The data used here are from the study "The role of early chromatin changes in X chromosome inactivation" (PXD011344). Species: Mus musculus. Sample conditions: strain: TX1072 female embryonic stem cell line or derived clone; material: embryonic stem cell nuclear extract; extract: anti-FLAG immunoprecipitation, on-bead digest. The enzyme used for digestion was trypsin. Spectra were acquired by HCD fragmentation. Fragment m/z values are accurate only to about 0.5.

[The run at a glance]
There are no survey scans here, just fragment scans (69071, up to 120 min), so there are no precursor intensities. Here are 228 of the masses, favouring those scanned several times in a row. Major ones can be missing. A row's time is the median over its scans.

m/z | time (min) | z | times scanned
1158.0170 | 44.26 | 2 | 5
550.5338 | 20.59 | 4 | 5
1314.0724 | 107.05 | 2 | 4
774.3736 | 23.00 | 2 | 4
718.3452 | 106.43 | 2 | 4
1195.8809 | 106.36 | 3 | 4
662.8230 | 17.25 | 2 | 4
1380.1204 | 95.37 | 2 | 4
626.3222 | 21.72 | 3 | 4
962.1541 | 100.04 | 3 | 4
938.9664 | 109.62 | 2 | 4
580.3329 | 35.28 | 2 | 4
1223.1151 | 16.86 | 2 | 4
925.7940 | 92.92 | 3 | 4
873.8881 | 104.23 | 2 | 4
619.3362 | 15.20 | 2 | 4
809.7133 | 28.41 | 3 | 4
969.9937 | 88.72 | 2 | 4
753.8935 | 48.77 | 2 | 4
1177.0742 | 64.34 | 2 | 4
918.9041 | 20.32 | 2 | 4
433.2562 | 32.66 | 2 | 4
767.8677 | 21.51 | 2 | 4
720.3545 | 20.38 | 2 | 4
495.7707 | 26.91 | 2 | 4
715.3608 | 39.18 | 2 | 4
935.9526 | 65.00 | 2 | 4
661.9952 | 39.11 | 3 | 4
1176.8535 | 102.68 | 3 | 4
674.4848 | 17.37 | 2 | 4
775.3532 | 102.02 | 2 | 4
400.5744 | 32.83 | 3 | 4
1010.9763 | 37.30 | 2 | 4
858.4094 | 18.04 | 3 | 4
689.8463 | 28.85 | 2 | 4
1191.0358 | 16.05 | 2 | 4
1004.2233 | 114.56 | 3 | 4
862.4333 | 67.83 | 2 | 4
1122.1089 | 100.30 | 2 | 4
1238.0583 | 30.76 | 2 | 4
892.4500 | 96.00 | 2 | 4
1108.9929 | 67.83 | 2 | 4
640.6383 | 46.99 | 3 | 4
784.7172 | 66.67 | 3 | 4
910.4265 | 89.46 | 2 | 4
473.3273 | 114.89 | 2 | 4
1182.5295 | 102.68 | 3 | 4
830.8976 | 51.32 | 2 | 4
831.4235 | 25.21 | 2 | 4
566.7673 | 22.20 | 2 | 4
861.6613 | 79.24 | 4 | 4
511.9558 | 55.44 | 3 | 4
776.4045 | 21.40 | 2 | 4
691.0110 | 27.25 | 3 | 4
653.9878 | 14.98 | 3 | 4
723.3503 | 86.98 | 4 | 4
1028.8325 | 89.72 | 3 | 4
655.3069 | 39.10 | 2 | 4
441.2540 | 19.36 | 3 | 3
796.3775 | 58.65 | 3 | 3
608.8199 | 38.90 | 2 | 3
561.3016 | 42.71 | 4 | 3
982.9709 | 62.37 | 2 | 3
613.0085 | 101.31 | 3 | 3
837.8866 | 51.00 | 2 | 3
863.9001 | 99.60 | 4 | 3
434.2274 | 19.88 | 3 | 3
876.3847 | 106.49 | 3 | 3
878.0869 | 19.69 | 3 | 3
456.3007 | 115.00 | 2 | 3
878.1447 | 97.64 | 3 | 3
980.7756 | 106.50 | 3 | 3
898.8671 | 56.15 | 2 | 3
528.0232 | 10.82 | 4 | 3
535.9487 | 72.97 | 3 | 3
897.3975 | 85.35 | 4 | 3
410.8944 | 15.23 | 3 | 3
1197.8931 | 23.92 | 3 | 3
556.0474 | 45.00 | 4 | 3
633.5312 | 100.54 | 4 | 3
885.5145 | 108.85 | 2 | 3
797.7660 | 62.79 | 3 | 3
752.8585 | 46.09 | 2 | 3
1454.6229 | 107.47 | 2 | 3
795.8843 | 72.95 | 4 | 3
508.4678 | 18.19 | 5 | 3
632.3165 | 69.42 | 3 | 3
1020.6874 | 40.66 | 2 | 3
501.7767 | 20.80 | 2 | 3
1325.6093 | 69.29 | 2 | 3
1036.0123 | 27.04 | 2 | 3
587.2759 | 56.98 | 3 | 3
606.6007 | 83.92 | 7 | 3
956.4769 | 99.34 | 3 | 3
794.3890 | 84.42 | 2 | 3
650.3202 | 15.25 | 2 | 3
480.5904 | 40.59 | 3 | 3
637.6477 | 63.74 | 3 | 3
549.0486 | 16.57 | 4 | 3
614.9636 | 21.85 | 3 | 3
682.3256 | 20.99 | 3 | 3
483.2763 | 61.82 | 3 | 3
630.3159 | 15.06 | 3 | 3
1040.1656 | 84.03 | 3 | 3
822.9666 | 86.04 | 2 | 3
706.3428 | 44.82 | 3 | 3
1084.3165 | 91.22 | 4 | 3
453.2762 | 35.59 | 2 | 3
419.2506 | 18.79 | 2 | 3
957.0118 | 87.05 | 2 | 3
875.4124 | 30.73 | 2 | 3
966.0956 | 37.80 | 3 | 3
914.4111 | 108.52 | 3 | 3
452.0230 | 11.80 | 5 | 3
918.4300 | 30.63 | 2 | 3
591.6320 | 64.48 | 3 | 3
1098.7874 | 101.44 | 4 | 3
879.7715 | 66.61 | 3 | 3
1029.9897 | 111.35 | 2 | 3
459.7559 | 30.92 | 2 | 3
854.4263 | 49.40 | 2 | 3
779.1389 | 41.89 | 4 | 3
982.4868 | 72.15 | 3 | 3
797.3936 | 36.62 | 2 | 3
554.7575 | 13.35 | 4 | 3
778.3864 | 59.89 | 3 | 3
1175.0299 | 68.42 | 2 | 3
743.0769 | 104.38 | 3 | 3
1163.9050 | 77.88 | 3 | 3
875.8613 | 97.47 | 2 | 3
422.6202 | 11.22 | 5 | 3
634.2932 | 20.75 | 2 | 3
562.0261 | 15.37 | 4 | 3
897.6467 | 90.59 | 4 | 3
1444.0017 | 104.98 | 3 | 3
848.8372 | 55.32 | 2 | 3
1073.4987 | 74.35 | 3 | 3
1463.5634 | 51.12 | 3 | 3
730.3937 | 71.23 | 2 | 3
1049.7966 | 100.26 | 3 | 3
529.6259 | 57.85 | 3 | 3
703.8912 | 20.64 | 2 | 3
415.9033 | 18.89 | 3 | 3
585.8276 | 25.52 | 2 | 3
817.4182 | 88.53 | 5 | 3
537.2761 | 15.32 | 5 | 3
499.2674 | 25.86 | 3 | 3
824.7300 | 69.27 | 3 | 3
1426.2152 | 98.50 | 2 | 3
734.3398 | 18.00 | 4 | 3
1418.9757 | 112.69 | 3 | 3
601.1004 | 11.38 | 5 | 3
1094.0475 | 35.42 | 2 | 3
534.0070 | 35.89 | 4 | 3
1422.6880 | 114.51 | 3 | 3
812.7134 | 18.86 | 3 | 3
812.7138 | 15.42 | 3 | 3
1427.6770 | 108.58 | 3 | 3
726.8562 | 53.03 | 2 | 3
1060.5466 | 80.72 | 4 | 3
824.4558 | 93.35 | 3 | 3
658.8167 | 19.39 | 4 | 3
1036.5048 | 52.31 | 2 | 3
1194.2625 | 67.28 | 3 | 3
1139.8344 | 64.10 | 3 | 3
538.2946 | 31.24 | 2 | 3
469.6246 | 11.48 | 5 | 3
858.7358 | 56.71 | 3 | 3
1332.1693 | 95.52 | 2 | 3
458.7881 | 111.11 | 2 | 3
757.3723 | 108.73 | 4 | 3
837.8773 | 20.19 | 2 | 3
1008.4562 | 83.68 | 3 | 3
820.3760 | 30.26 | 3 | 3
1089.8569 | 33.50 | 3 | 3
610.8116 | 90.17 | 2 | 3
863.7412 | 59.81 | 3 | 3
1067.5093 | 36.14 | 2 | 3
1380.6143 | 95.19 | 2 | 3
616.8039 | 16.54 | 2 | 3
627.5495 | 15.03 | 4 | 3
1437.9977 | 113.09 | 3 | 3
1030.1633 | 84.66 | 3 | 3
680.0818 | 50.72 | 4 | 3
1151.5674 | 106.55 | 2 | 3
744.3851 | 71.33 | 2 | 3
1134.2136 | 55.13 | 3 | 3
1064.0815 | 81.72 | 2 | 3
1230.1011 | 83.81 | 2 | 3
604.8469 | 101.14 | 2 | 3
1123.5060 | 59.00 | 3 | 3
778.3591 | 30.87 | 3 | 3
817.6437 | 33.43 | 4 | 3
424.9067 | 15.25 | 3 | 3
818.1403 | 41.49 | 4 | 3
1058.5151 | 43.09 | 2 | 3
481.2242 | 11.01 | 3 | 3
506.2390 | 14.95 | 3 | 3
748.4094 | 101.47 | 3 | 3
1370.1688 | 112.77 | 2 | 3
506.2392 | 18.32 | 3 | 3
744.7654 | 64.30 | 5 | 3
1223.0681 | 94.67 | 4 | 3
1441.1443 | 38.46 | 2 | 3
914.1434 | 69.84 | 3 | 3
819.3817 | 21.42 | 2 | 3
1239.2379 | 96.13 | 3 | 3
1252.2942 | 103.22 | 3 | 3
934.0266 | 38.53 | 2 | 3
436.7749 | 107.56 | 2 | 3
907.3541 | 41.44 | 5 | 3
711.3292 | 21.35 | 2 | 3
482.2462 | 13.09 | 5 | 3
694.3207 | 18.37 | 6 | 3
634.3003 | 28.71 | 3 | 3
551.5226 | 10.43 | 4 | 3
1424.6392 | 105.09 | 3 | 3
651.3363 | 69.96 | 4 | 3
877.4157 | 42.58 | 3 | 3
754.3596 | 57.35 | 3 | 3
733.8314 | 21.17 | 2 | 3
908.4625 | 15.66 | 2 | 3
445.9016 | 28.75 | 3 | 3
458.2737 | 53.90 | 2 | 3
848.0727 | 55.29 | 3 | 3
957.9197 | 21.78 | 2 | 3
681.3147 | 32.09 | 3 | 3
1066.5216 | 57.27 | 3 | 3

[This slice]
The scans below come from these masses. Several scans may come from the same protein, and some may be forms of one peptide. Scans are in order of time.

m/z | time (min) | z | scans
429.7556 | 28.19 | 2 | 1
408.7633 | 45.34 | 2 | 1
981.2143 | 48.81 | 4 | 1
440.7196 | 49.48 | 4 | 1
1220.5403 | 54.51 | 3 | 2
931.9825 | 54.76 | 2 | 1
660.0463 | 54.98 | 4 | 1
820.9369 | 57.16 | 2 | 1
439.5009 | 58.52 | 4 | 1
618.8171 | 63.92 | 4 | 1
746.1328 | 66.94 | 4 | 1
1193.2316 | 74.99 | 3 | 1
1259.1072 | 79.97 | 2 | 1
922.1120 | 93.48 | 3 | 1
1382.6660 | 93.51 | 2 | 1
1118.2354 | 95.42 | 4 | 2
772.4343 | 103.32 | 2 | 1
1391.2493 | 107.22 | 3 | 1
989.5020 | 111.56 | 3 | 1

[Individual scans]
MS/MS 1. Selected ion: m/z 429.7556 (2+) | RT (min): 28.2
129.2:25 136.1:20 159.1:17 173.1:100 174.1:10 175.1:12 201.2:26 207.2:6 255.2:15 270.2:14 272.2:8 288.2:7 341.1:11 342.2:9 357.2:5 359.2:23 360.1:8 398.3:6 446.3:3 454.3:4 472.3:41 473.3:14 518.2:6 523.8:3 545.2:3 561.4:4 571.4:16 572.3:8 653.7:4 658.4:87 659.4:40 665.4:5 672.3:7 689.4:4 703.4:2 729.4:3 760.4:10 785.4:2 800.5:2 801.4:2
Top candidate: SLSVLSPR (90%) or EALVSALR (5%)
More than one peptide fits the precursor and some of the fragments.
Source protein: Smoothelin (Smtn, Q921U8)
Annotation for the first candidate: 175.1 -> y1 +R | 272.2 -> y2 +P | 359.2 -> y3 +S | 472.3 -> y4 +L | 571.4 -> y5 +V | 658.4 -> y6 +S | 201.2 -> b2 +SL | 288.2 -> b3 +S | 255.2 -> y2-NH3 | 341.1 -> y3-H2O | 454.3 -> y4-H2O | 270.2 -> b3-H2O | 173.1 -> a2 | 473.3 -> y4 isotope | 659.4 -> y6 isotope

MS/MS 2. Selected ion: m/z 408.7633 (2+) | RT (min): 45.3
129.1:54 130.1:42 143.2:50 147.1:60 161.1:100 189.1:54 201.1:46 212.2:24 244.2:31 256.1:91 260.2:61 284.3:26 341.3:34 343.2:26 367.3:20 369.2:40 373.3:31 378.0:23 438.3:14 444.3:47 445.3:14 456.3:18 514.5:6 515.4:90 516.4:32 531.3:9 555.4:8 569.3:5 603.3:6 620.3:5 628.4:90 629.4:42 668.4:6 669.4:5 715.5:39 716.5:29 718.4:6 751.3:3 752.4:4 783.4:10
Top candidate: TSLAALLK (99%)
Source protein: Ankyrin repeat domain-containing protein SOWAHB (Sowahb, Q8BZW2)
Annotation: 147.1 -> y1 +K | 260.2 -> y2 +L | 444.3 -> y4 +AL | 515.4 -> y5 +A | 628.4 -> y6 +L | 715.5 -> y7 +S | 189.1 -> b2 +TS | 129.1 -> y1-H2O | 284.3 -> b3-H2O | 161.1 -> a2 | 373.3 -> y3 or b4 | 445.3 -> y4 isotope | 516.4 -> y5 isotope | 629.4 -> y6 isotope

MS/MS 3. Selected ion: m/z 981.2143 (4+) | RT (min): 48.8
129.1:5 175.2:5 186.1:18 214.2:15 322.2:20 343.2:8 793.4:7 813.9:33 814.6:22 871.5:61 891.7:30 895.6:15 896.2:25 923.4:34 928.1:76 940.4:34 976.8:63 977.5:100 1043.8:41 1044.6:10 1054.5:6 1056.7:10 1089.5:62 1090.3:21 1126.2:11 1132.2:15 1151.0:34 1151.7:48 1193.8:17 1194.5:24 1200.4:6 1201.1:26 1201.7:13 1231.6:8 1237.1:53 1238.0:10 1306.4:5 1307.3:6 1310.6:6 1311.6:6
Top candidate: NVEQGQHFLAADGDATRPNSSWTFTQRPTEQEFR picked at isotope +1 (85%)
Source protein: Activator of basal transcription 1 (Abt1, Q9QYL7)
Annotation: 175.2 -> y1 +R | 322.2 -> y2 +F | 813.9 -> y20+++ | 1306.4 -> y22++ +GD | 871.5 -> y22+++ | 1043.8 -> y27+++ | 1132.2 -> y29+++ +QH | 1151.0 -> y30+++ +G | 1193.8 -> y31+++ +Q | 214.2 -> b2 +NV | 343.2 -> b3 +E | 793.4 -> b7 | 940.4 -> b8 +F | 1310.6 -> b12 | 1201.1 -> b32+++ | 923.4 -> b8-NH3 | 186.1 -> a2 | 1089.5 -> y28+++ or b21-H2O++ | 976.8 -> parent-H2O++++ | 1311.6 -> b12 isotope

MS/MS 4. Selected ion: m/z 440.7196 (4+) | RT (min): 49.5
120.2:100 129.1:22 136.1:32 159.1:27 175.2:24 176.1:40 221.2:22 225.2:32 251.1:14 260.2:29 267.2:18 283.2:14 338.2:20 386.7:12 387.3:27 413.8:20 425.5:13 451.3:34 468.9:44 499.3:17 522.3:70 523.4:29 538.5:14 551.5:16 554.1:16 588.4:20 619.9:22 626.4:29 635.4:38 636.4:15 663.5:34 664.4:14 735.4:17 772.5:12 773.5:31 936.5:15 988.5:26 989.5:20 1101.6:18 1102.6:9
Top candidate: FTWSHLSEHLAFER (99%)
Source protein: Activator of basal transcription 1 (Abt1, Q9QYL7)
Annotation: 175.2 -> y1 +R | 451.3 -> y3 +FE | 522.3 -> y4 +A | 635.4 -> y5 +L | 1101.6 -> y9 | 551.5 -> y9++ | 663.5 -> y11++ +SH | 538.5 -> y13+++ +TW | 221.2 -> a2 | 386.7 -> b6++ or y6++ | 413.8 -> y10+++ or b10+++ | 619.9 -> y10++ or b10++ | 772.5 -> y6 or b6 | 988.5 -> y8 or b8 | 120.2 -> imm F | 159.1 -> imm W | 523.4 -> y4 isotope | 636.4 -> y5 isotope | 1102.6 -> y9 isotope

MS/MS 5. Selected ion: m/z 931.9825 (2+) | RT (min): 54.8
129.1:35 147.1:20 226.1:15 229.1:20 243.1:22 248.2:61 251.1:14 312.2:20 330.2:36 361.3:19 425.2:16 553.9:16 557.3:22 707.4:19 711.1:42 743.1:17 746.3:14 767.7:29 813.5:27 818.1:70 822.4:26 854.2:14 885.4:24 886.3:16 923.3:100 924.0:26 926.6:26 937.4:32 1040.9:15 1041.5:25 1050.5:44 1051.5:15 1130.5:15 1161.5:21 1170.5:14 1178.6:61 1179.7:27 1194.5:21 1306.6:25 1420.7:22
Top candidate: LDTINKQLDECASAITK (99%)
Source protein: Structural maintenance of chromosomes protein 4 (Smc4, Q8CG47)
Annotation: 147.1 -> y1 +K | 248.2 -> y2 +T | 361.3 -> y3 +I | 822.4 -> y8 | 937.4 -> y9 +D | 1050.5 -> y10 +L | 1178.6 -> y11 +Q | 1306.6 -> y12 +K | 1420.7 -> y13 +N | 711.1 -> y13++ | 767.7 -> y14++ +I | 818.1 -> y15++ +T | 229.1 -> b2 +LD | 330.2 -> b3 +T | 557.3 -> b5 +IN | 813.5 -> b7 +KQ | 926.6 -> b8 +L | 1041.5 -> b9 +D | 1170.5 -> b10 +E | 129.1 -> y1-H2O | 1161.5 -> y11-NH3 | 312.2 -> b3-H2O | 425.2 -> b4-H2O | 923.3 -> parent-H2O++ | 1051.5 -> y10 isotope | 1179.7 -> y11 isotope

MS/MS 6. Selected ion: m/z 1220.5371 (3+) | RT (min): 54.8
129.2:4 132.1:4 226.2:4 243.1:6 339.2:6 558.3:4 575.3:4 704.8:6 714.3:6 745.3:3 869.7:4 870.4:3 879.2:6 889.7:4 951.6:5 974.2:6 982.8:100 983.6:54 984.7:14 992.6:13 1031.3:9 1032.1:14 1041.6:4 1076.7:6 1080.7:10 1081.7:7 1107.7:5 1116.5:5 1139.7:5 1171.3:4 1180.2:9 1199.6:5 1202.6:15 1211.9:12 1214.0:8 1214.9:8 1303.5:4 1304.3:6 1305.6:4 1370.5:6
Top candidate: no reliable match

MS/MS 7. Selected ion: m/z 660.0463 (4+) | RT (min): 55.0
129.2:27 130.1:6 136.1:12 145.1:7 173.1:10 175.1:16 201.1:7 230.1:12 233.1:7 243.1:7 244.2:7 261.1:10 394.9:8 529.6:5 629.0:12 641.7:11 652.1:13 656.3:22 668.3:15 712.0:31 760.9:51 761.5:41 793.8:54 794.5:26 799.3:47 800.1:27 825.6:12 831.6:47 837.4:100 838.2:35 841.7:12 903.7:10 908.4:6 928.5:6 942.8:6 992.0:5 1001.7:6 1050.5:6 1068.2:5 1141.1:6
Top candidate: no peptide assigned

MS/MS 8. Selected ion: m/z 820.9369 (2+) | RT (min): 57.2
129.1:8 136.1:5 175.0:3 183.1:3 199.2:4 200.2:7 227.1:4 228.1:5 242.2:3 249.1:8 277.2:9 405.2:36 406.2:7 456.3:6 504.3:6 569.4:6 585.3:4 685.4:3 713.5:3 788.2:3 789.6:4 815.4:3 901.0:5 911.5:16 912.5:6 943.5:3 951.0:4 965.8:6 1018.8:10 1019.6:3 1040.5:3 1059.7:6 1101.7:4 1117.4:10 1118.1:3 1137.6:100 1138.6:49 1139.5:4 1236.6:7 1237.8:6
Top candidate: YLQVPEPEIQAPTR (99%)
Source protein: Ankyrin repeat domain-containing protein SOWAHB (Sowahb, Q8BZW2)
Annotation: 175.0 -> y1 +R | 685.4 -> y6 | 911.5 -> y8 +PE | 456.3 -> y8++ | 1040.5 -> y9 +E | 1137.6 -> y10 +P | 569.4 -> y10++ | 1236.6 -> y11 +V | 277.2 -> b2 +YL | 405.2 -> b3 +Q | 504.3 -> b4 +V | 713.5 -> b6-NH3 | 249.1 -> a2 | 406.2 -> b3 isotope | 912.5 -> y8 isotope | 1138.6 -> y10 isotope | 1237.8 -> y11 isotope

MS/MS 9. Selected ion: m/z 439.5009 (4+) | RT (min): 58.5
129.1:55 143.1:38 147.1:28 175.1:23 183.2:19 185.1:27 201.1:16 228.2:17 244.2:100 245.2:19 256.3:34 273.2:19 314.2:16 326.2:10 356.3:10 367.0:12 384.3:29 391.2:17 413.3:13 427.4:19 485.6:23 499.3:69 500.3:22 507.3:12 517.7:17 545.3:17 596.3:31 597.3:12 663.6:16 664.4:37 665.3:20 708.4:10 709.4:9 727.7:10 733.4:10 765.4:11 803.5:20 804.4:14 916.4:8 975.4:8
Top candidate: RVQDPLAELVKFDPK (99%)
Source protein: S1 RNA-binding domain-containing protein 1 (Srbd1, Q497V5)
Annotation: 147.1 -> y1 +K | 244.2 -> y2 +P | 733.4 -> y6 | 975.4 -> y8 +EL | 326.2 -> y8+++ | 256.3 -> b2 +RV | 384.3 -> b3 +Q | 499.3 -> b4 +D | 596.3 -> b5 +P | 391.2 -> b7++ +LA | 228.2 -> a2 | 356.3 -> a3 | 129.1 -> a1 or y1-H2O | 500.3 -> b4 isotope | 597.3 -> b5 isotope

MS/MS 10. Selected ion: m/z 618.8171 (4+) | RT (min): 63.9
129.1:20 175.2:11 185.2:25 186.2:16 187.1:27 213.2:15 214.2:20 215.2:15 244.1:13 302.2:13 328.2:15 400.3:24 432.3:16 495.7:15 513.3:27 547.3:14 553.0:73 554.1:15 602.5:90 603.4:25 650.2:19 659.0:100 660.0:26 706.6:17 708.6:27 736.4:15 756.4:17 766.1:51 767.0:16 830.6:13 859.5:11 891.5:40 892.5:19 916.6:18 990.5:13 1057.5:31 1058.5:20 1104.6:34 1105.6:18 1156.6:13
Top candidate: DKGVLQDGEDVLVNVNMVDKER (99%)
Source protein: U4/U6.U5 tri-snRNP-associated protein 1 (Sart1, Q9Z315)
Annotation: 175.2 -> y1 +R | 432.3 -> y3 +KE | 547.3 -> y4 +D | 891.5 -> y7 +NMV | 990.5 -> y8 +V | 495.7 -> y8++ | 1104.6 -> y9 +N | 553.0 -> y9++ | 602.5 -> y10++ +V | 659.0 -> y11++ +L | 708.6 -> y12++ +V | 766.1 -> y13++ +D | 830.6 -> y14++ +E | 916.6 -> y16++ +DG | 244.1 -> b2 +DK | 400.3 -> b4 +GV | 513.3 -> b5 +L | 756.4 -> b7 +QD | 1057.5 -> b10 +GED | 1156.6 -> b11 +V | 892.5 -> y7 isotope | 1058.5 -> b10 isotope | 1105.6 -> y9 isotope

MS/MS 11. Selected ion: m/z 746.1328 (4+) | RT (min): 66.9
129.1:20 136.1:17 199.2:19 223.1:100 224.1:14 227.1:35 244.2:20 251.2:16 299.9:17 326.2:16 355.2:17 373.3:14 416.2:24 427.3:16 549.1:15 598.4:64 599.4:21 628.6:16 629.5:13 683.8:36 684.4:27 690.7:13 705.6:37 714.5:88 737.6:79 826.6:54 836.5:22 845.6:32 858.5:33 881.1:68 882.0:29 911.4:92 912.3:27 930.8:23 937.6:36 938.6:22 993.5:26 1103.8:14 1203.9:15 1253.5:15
Top candidate: SYPEVYQERFPTPESEALLFPEKPK (90%)
Source protein: DEP domain-containing protein 1B (Depdc1b, Q8BH88)
Annotation: 244.2 -> y2 +PK | 598.4 -> y5 +PEK | 299.9 -> y5++ | 373.3 -> y6++ +F | 858.5 -> y7 +L | 993.5 -> y17++ | 1203.9 -> y20++ +YQE | 1253.5 -> y21++ +V | 911.4 -> y23+++ +PE | 251.2 -> b2 +SY | 129.1 -> y1-H2O | 227.1 -> y2-NH3 | 355.2 -> y3-NH3 | 223.1 -> a2 | 136.1 -> imm Y | 599.4 -> y5 isotope

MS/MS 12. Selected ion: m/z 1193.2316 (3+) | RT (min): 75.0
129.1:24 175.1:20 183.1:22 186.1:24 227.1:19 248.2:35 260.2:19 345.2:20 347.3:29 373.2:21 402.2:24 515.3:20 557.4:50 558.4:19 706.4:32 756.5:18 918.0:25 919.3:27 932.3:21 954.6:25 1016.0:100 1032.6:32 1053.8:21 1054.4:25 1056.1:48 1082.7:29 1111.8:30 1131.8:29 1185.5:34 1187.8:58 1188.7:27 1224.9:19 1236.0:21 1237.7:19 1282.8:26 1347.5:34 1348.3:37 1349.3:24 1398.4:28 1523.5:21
Top candidate: ANFSLPEKCDYMDEVTYGELEKEEAQPIVTK picked at isotope +1 (60%)
Source protein: Heterogeneous nuclear ribonucleoprotein U-like protein 2 (Hnrnpul2, Q00PI9), if the peptide is right
Annotation: 248.2 -> y2 +TK | 347.3 -> y3 +V | 557.4 -> y5 +PI | 756.5 -> y7 +AQ | 918.0 -> y16++ | 186.1 -> b2 +AN | 129.1 -> y1-H2O | 402.2 -> b4-H2O | 515.3 -> b5-H2O | 558.4 -> y5 isotope

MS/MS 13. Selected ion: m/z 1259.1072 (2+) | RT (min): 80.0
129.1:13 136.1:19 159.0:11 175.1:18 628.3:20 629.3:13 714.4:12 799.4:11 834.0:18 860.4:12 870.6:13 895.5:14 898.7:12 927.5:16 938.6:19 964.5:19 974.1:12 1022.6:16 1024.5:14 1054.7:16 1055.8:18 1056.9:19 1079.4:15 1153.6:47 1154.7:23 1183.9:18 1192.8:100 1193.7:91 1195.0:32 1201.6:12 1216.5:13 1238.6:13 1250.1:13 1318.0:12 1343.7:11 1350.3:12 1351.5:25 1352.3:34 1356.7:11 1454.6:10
Top candidate: unassigned

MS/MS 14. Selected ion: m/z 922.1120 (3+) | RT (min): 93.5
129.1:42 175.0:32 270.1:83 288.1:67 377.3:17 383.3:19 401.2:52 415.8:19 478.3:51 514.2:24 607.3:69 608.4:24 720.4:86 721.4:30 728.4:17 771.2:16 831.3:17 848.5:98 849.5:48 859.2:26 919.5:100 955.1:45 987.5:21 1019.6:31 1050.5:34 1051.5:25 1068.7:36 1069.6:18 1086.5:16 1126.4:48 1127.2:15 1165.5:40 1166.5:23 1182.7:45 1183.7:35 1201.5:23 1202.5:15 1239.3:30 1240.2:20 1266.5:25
Top candidate: SSILLDVKPWDDETDMAQLETCVR (99%)
Source protein: Elongation factor 1-delta (Eef1d, P57776)
Annotation: 377.3 -> y3 +CVR | 478.3 -> y4 +T | 607.3 -> y5 +E | 720.4 -> y6 +L | 848.5 -> y7 +Q | 919.5 -> y8 +A | 1050.5 -> y9 +M | 1165.5 -> y10 +D | 1266.5 -> y11 +T | 955.1 -> y16++ | 1068.7 -> y18++ +VK | 1126.4 -> y19++ +D | 1182.7 -> y20++ +L | 1239.3 -> y21++ +L | 288.1 -> b3 +SSI | 401.2 -> b4 +L | 514.2 -> b5 +L | 728.4 -> b7 +DV | 831.3 -> y7-NH3 | 270.1 -> b3-H2O | 383.3 -> b4-H2O | 175.0 -> b2 or y1 | 608.4 -> y5 isotope | 721.4 -> y6 isotope | 849.5 -> y7 isotope | 1051.5 -> y9 isotope | 1166.5 -> y10 isotope

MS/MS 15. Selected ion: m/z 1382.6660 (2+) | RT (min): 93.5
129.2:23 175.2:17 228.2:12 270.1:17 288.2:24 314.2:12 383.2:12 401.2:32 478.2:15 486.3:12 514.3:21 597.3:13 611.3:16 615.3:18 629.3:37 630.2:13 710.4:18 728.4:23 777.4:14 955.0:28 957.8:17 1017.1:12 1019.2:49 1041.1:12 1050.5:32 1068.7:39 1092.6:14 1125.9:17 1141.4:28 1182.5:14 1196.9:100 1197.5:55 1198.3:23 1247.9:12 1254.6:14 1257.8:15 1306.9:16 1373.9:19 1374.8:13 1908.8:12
The same neutral mass as scan 14, at another charge and at about the same time. Recurring here: that scan's b5, b7, y4, y9, y16++, y18++, y19++ and y20++.
Top candidate: SSILLDVKPWDDETDMAQLETCVR (90%)
Source protein: Elongation factor 1-delta (Eef1d, P57776)
Annotation: 478.2 -> y4 | 1050.5 -> y9 | 1908.8 -> y16 | 955.0 -> y16++ | 1019.2 -> y17++ +K | 1068.7 -> y18++ +V | 1125.9 -> y19++ +D | 1182.5 -> y20++ +L | 288.2 -> b3 +SSI | 401.2 -> b4 +L | 514.3 -> b5 +L | 629.3 -> b6 +D | 728.4 -> b7 +V | 1254.6 -> b11 | 270.1 -> b3-H2O | 383.2 -> b4-H2O | 611.3 -> b6-H2O | 710.4 -> b7-H2O | 486.3 -> a5 | 175.2 -> y1 or b2 | 1373.9 -> parent-H2O++ | 630.2 -> b6 isotope

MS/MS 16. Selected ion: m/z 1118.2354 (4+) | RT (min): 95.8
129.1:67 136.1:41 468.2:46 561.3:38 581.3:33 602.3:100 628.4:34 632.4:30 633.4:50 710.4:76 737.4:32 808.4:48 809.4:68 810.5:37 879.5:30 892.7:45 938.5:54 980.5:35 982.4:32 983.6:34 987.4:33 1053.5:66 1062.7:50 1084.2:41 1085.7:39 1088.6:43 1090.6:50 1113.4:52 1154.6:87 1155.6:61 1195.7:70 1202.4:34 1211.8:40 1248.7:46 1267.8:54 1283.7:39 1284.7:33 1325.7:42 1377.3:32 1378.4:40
Top candidate: GIKTCNCETEDYGEKFDENDVITCFANFETDEVELSYAK (90%)
Source protein: Heterogeneous nuclear ribonucleoprotein U (Hnrnpu, Q8VEK3)
Annotation: 468.2 -> y4 | 581.3 -> y5 +L | 710.4 -> y6 +E | 809.4 -> y7 +V | 938.5 -> y8 +E | 1053.5 -> y9 +D | 1154.6 -> y10 +T | 1283.7 -> y11 +E | 808.4 -> y14++ +ANF | 129.1 -> y1-H2O | 136.1 -> imm Y | 810.5 -> y7 isotope | 1155.6 -> y10 isotope | 1284.7 -> y11 isotope

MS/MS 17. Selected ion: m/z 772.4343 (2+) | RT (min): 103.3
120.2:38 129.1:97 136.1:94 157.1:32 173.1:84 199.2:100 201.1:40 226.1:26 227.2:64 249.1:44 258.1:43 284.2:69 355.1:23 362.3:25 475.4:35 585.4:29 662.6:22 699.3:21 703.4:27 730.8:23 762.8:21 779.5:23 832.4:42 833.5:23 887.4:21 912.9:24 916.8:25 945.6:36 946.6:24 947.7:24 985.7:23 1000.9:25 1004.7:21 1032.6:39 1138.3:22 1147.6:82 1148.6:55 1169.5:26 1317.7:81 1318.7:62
Top candidate: ILGLDSLEEVLNTK (99%)
Source protein: DEP domain-containing protein 1B (Depdc1b, Q8BH88)
Annotation: 362.3 -> y3 +NTK | 475.4 -> y4 +L | 703.4 -> y6 +EV | 832.4 -> y7 +E | 945.6 -> y8 +L | 1032.6 -> y9 +S | 1147.6 -> y10 +D | 1317.7 -> y12 +GL | 227.2 -> b2 +IL | 284.2 -> b3 +G | 129.1 -> y1-H2O | 199.2 -> a2 | 833.5 -> y7 isotope | 946.6 -> y8 isotope | 1148.6 -> y10 isotope | 1318.7 -> y12 isotope

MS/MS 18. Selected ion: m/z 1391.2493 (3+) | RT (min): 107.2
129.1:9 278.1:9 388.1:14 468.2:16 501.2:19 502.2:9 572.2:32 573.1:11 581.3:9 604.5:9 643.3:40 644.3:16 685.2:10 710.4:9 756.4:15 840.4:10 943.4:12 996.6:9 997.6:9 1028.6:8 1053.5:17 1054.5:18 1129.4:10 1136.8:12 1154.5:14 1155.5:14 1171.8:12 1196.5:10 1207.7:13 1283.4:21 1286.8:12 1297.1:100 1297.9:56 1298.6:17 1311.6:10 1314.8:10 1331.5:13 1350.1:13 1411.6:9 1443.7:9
Relative to scan 16, this peptide measures about 298.19 Da lighter. Recurring here: scan 16's y4, y5, y6, y9, y10 and y11.
Top candidate: TCNCETEDYGEKFDENDVITCFANFETDEVELSYAK (60%)
Source protein: Heterogeneous nuclear ribonucleoprotein U (Hnrnpu, Q8VEK3), if the peptide is right
Annotation: 468.2 -> y4 | 581.3 -> y5 +L | 710.4 -> y6 +E | 1053.5 -> y9 +DEV | 1154.5 -> y10 +T | 1283.4 -> y11 +E | 997.6 -> b17++ | 1314.8 -> b23++ | 129.1 -> y1-H2O

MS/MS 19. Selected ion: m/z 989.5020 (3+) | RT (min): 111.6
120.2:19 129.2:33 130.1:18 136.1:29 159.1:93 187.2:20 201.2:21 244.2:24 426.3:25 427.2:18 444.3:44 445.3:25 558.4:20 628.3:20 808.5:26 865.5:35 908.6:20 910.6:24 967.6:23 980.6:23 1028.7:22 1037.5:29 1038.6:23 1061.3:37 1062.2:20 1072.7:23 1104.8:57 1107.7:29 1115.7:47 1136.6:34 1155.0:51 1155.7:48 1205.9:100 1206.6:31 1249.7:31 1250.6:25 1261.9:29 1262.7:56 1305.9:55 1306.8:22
Top candidate: IGWSLTTSGMLLGEEEFSYGYSLKGIK (99%)
Source protein: Heterogeneous nuclear ribonucleoprotein U (Hnrnpu, Q8VEK3)
Annotation: 558.4 -> y5 | 808.5 -> y7 +YS | 865.5 -> y8 +G | 1028.7 -> y9 +Y | 1115.7 -> y10 +S | 1262.7 -> y11 +F | 910.6 -> y16++ | 1061.3 -> y19++ +GML | 1104.8 -> y20++ +S | 1155.0 -> y21++ +T | 1205.9 -> y22++ +T | 1305.9 -> y24++ +SL | 444.3 -> b4 | 1261.9 -> b23++ | 129.2 -> y1-H2O | 426.3 -> b4-H2O | 120.2 -> imm F | 136.1 -> imm Y | 159.1 -> imm W

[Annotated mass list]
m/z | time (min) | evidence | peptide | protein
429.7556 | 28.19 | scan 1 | SLSVLSPR | Smtn
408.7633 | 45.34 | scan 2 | TSLAALLK | Sowahb
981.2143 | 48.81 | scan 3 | NVEQGQHFLAADGDATRPNSSWTFTQRPTEQEFR picked at isotope +1 | Abt1
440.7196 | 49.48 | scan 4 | FTWSHLSEHLAFER | Abt1
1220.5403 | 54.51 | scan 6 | unassigned | -
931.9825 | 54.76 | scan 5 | LDTINKQLDECASAITK | Smc4
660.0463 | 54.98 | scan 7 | unassigned | -
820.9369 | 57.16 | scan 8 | YLQVPEPEIQAPTR | Sowahb
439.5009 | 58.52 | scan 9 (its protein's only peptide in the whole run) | RVQDPLAELVKFDPK | Srbd1 (rests on one peptide)
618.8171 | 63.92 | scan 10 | DKGVLQDGEDVLVNVNMVDKER | Sart1
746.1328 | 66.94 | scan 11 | SYPEVYQERFPTPESEALLFPEKPK | Depdc1b
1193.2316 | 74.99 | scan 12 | ANFSLPEKCDYMDEVTYGELEKEEAQPIVTK picked at isotope +1 (uncertain) | Hnrnpul2, if the peptide is right
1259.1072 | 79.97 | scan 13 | unassigned | -
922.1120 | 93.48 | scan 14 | SSILLDVKPWDDETDMAQLETCVR | Eef1d
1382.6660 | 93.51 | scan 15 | SSILLDVKPWDDETDMAQLETCVR | Eef1d
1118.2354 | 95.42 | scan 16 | GIKTCNCETEDYGEKFDENDVITCFANFETDEVELSYAK | Hnrnpu
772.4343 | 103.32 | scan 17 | ILGLDSLEEVLNTK | Depdc1b
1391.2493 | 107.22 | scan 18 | TCNCETEDYGEKFDENDVITCFANFETDEVELSYAK (uncertain) | Hnrnpu, if the peptide is right
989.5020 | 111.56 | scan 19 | IGWSLTTSGMLLGEEEFSYGYSLKGIK | Hnrnpu

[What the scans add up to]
- Scans 2 and 8: 2 peptides of Ankyrin repeat domain-containing protein SOWAHB (Sowahb, Q8BZW2). These scans cover residues 283-296 and 727-734 of its 760 residues.
- Scans 3 and 4: 2 peptides of Activator of basal transcription 1 (Abt1, Q9QYL7). These scans cover residues 154-167 and 191-224 of its 269 residues.
- Scans 11 and 17: 2 peptides of DEP domain-containing protein 1B (Depdc1b, Q8BH88). These scans cover residues 197-210 and 480-504 of its 529 residues.
- Scans 16 and 19: 2 peptides of Heterogeneous nuclear ribonucleoprotein U (Hnrnpu, Q8VEK3). These scans cover residues 337-399 of its 800 residues. Scan 18 may belong here too.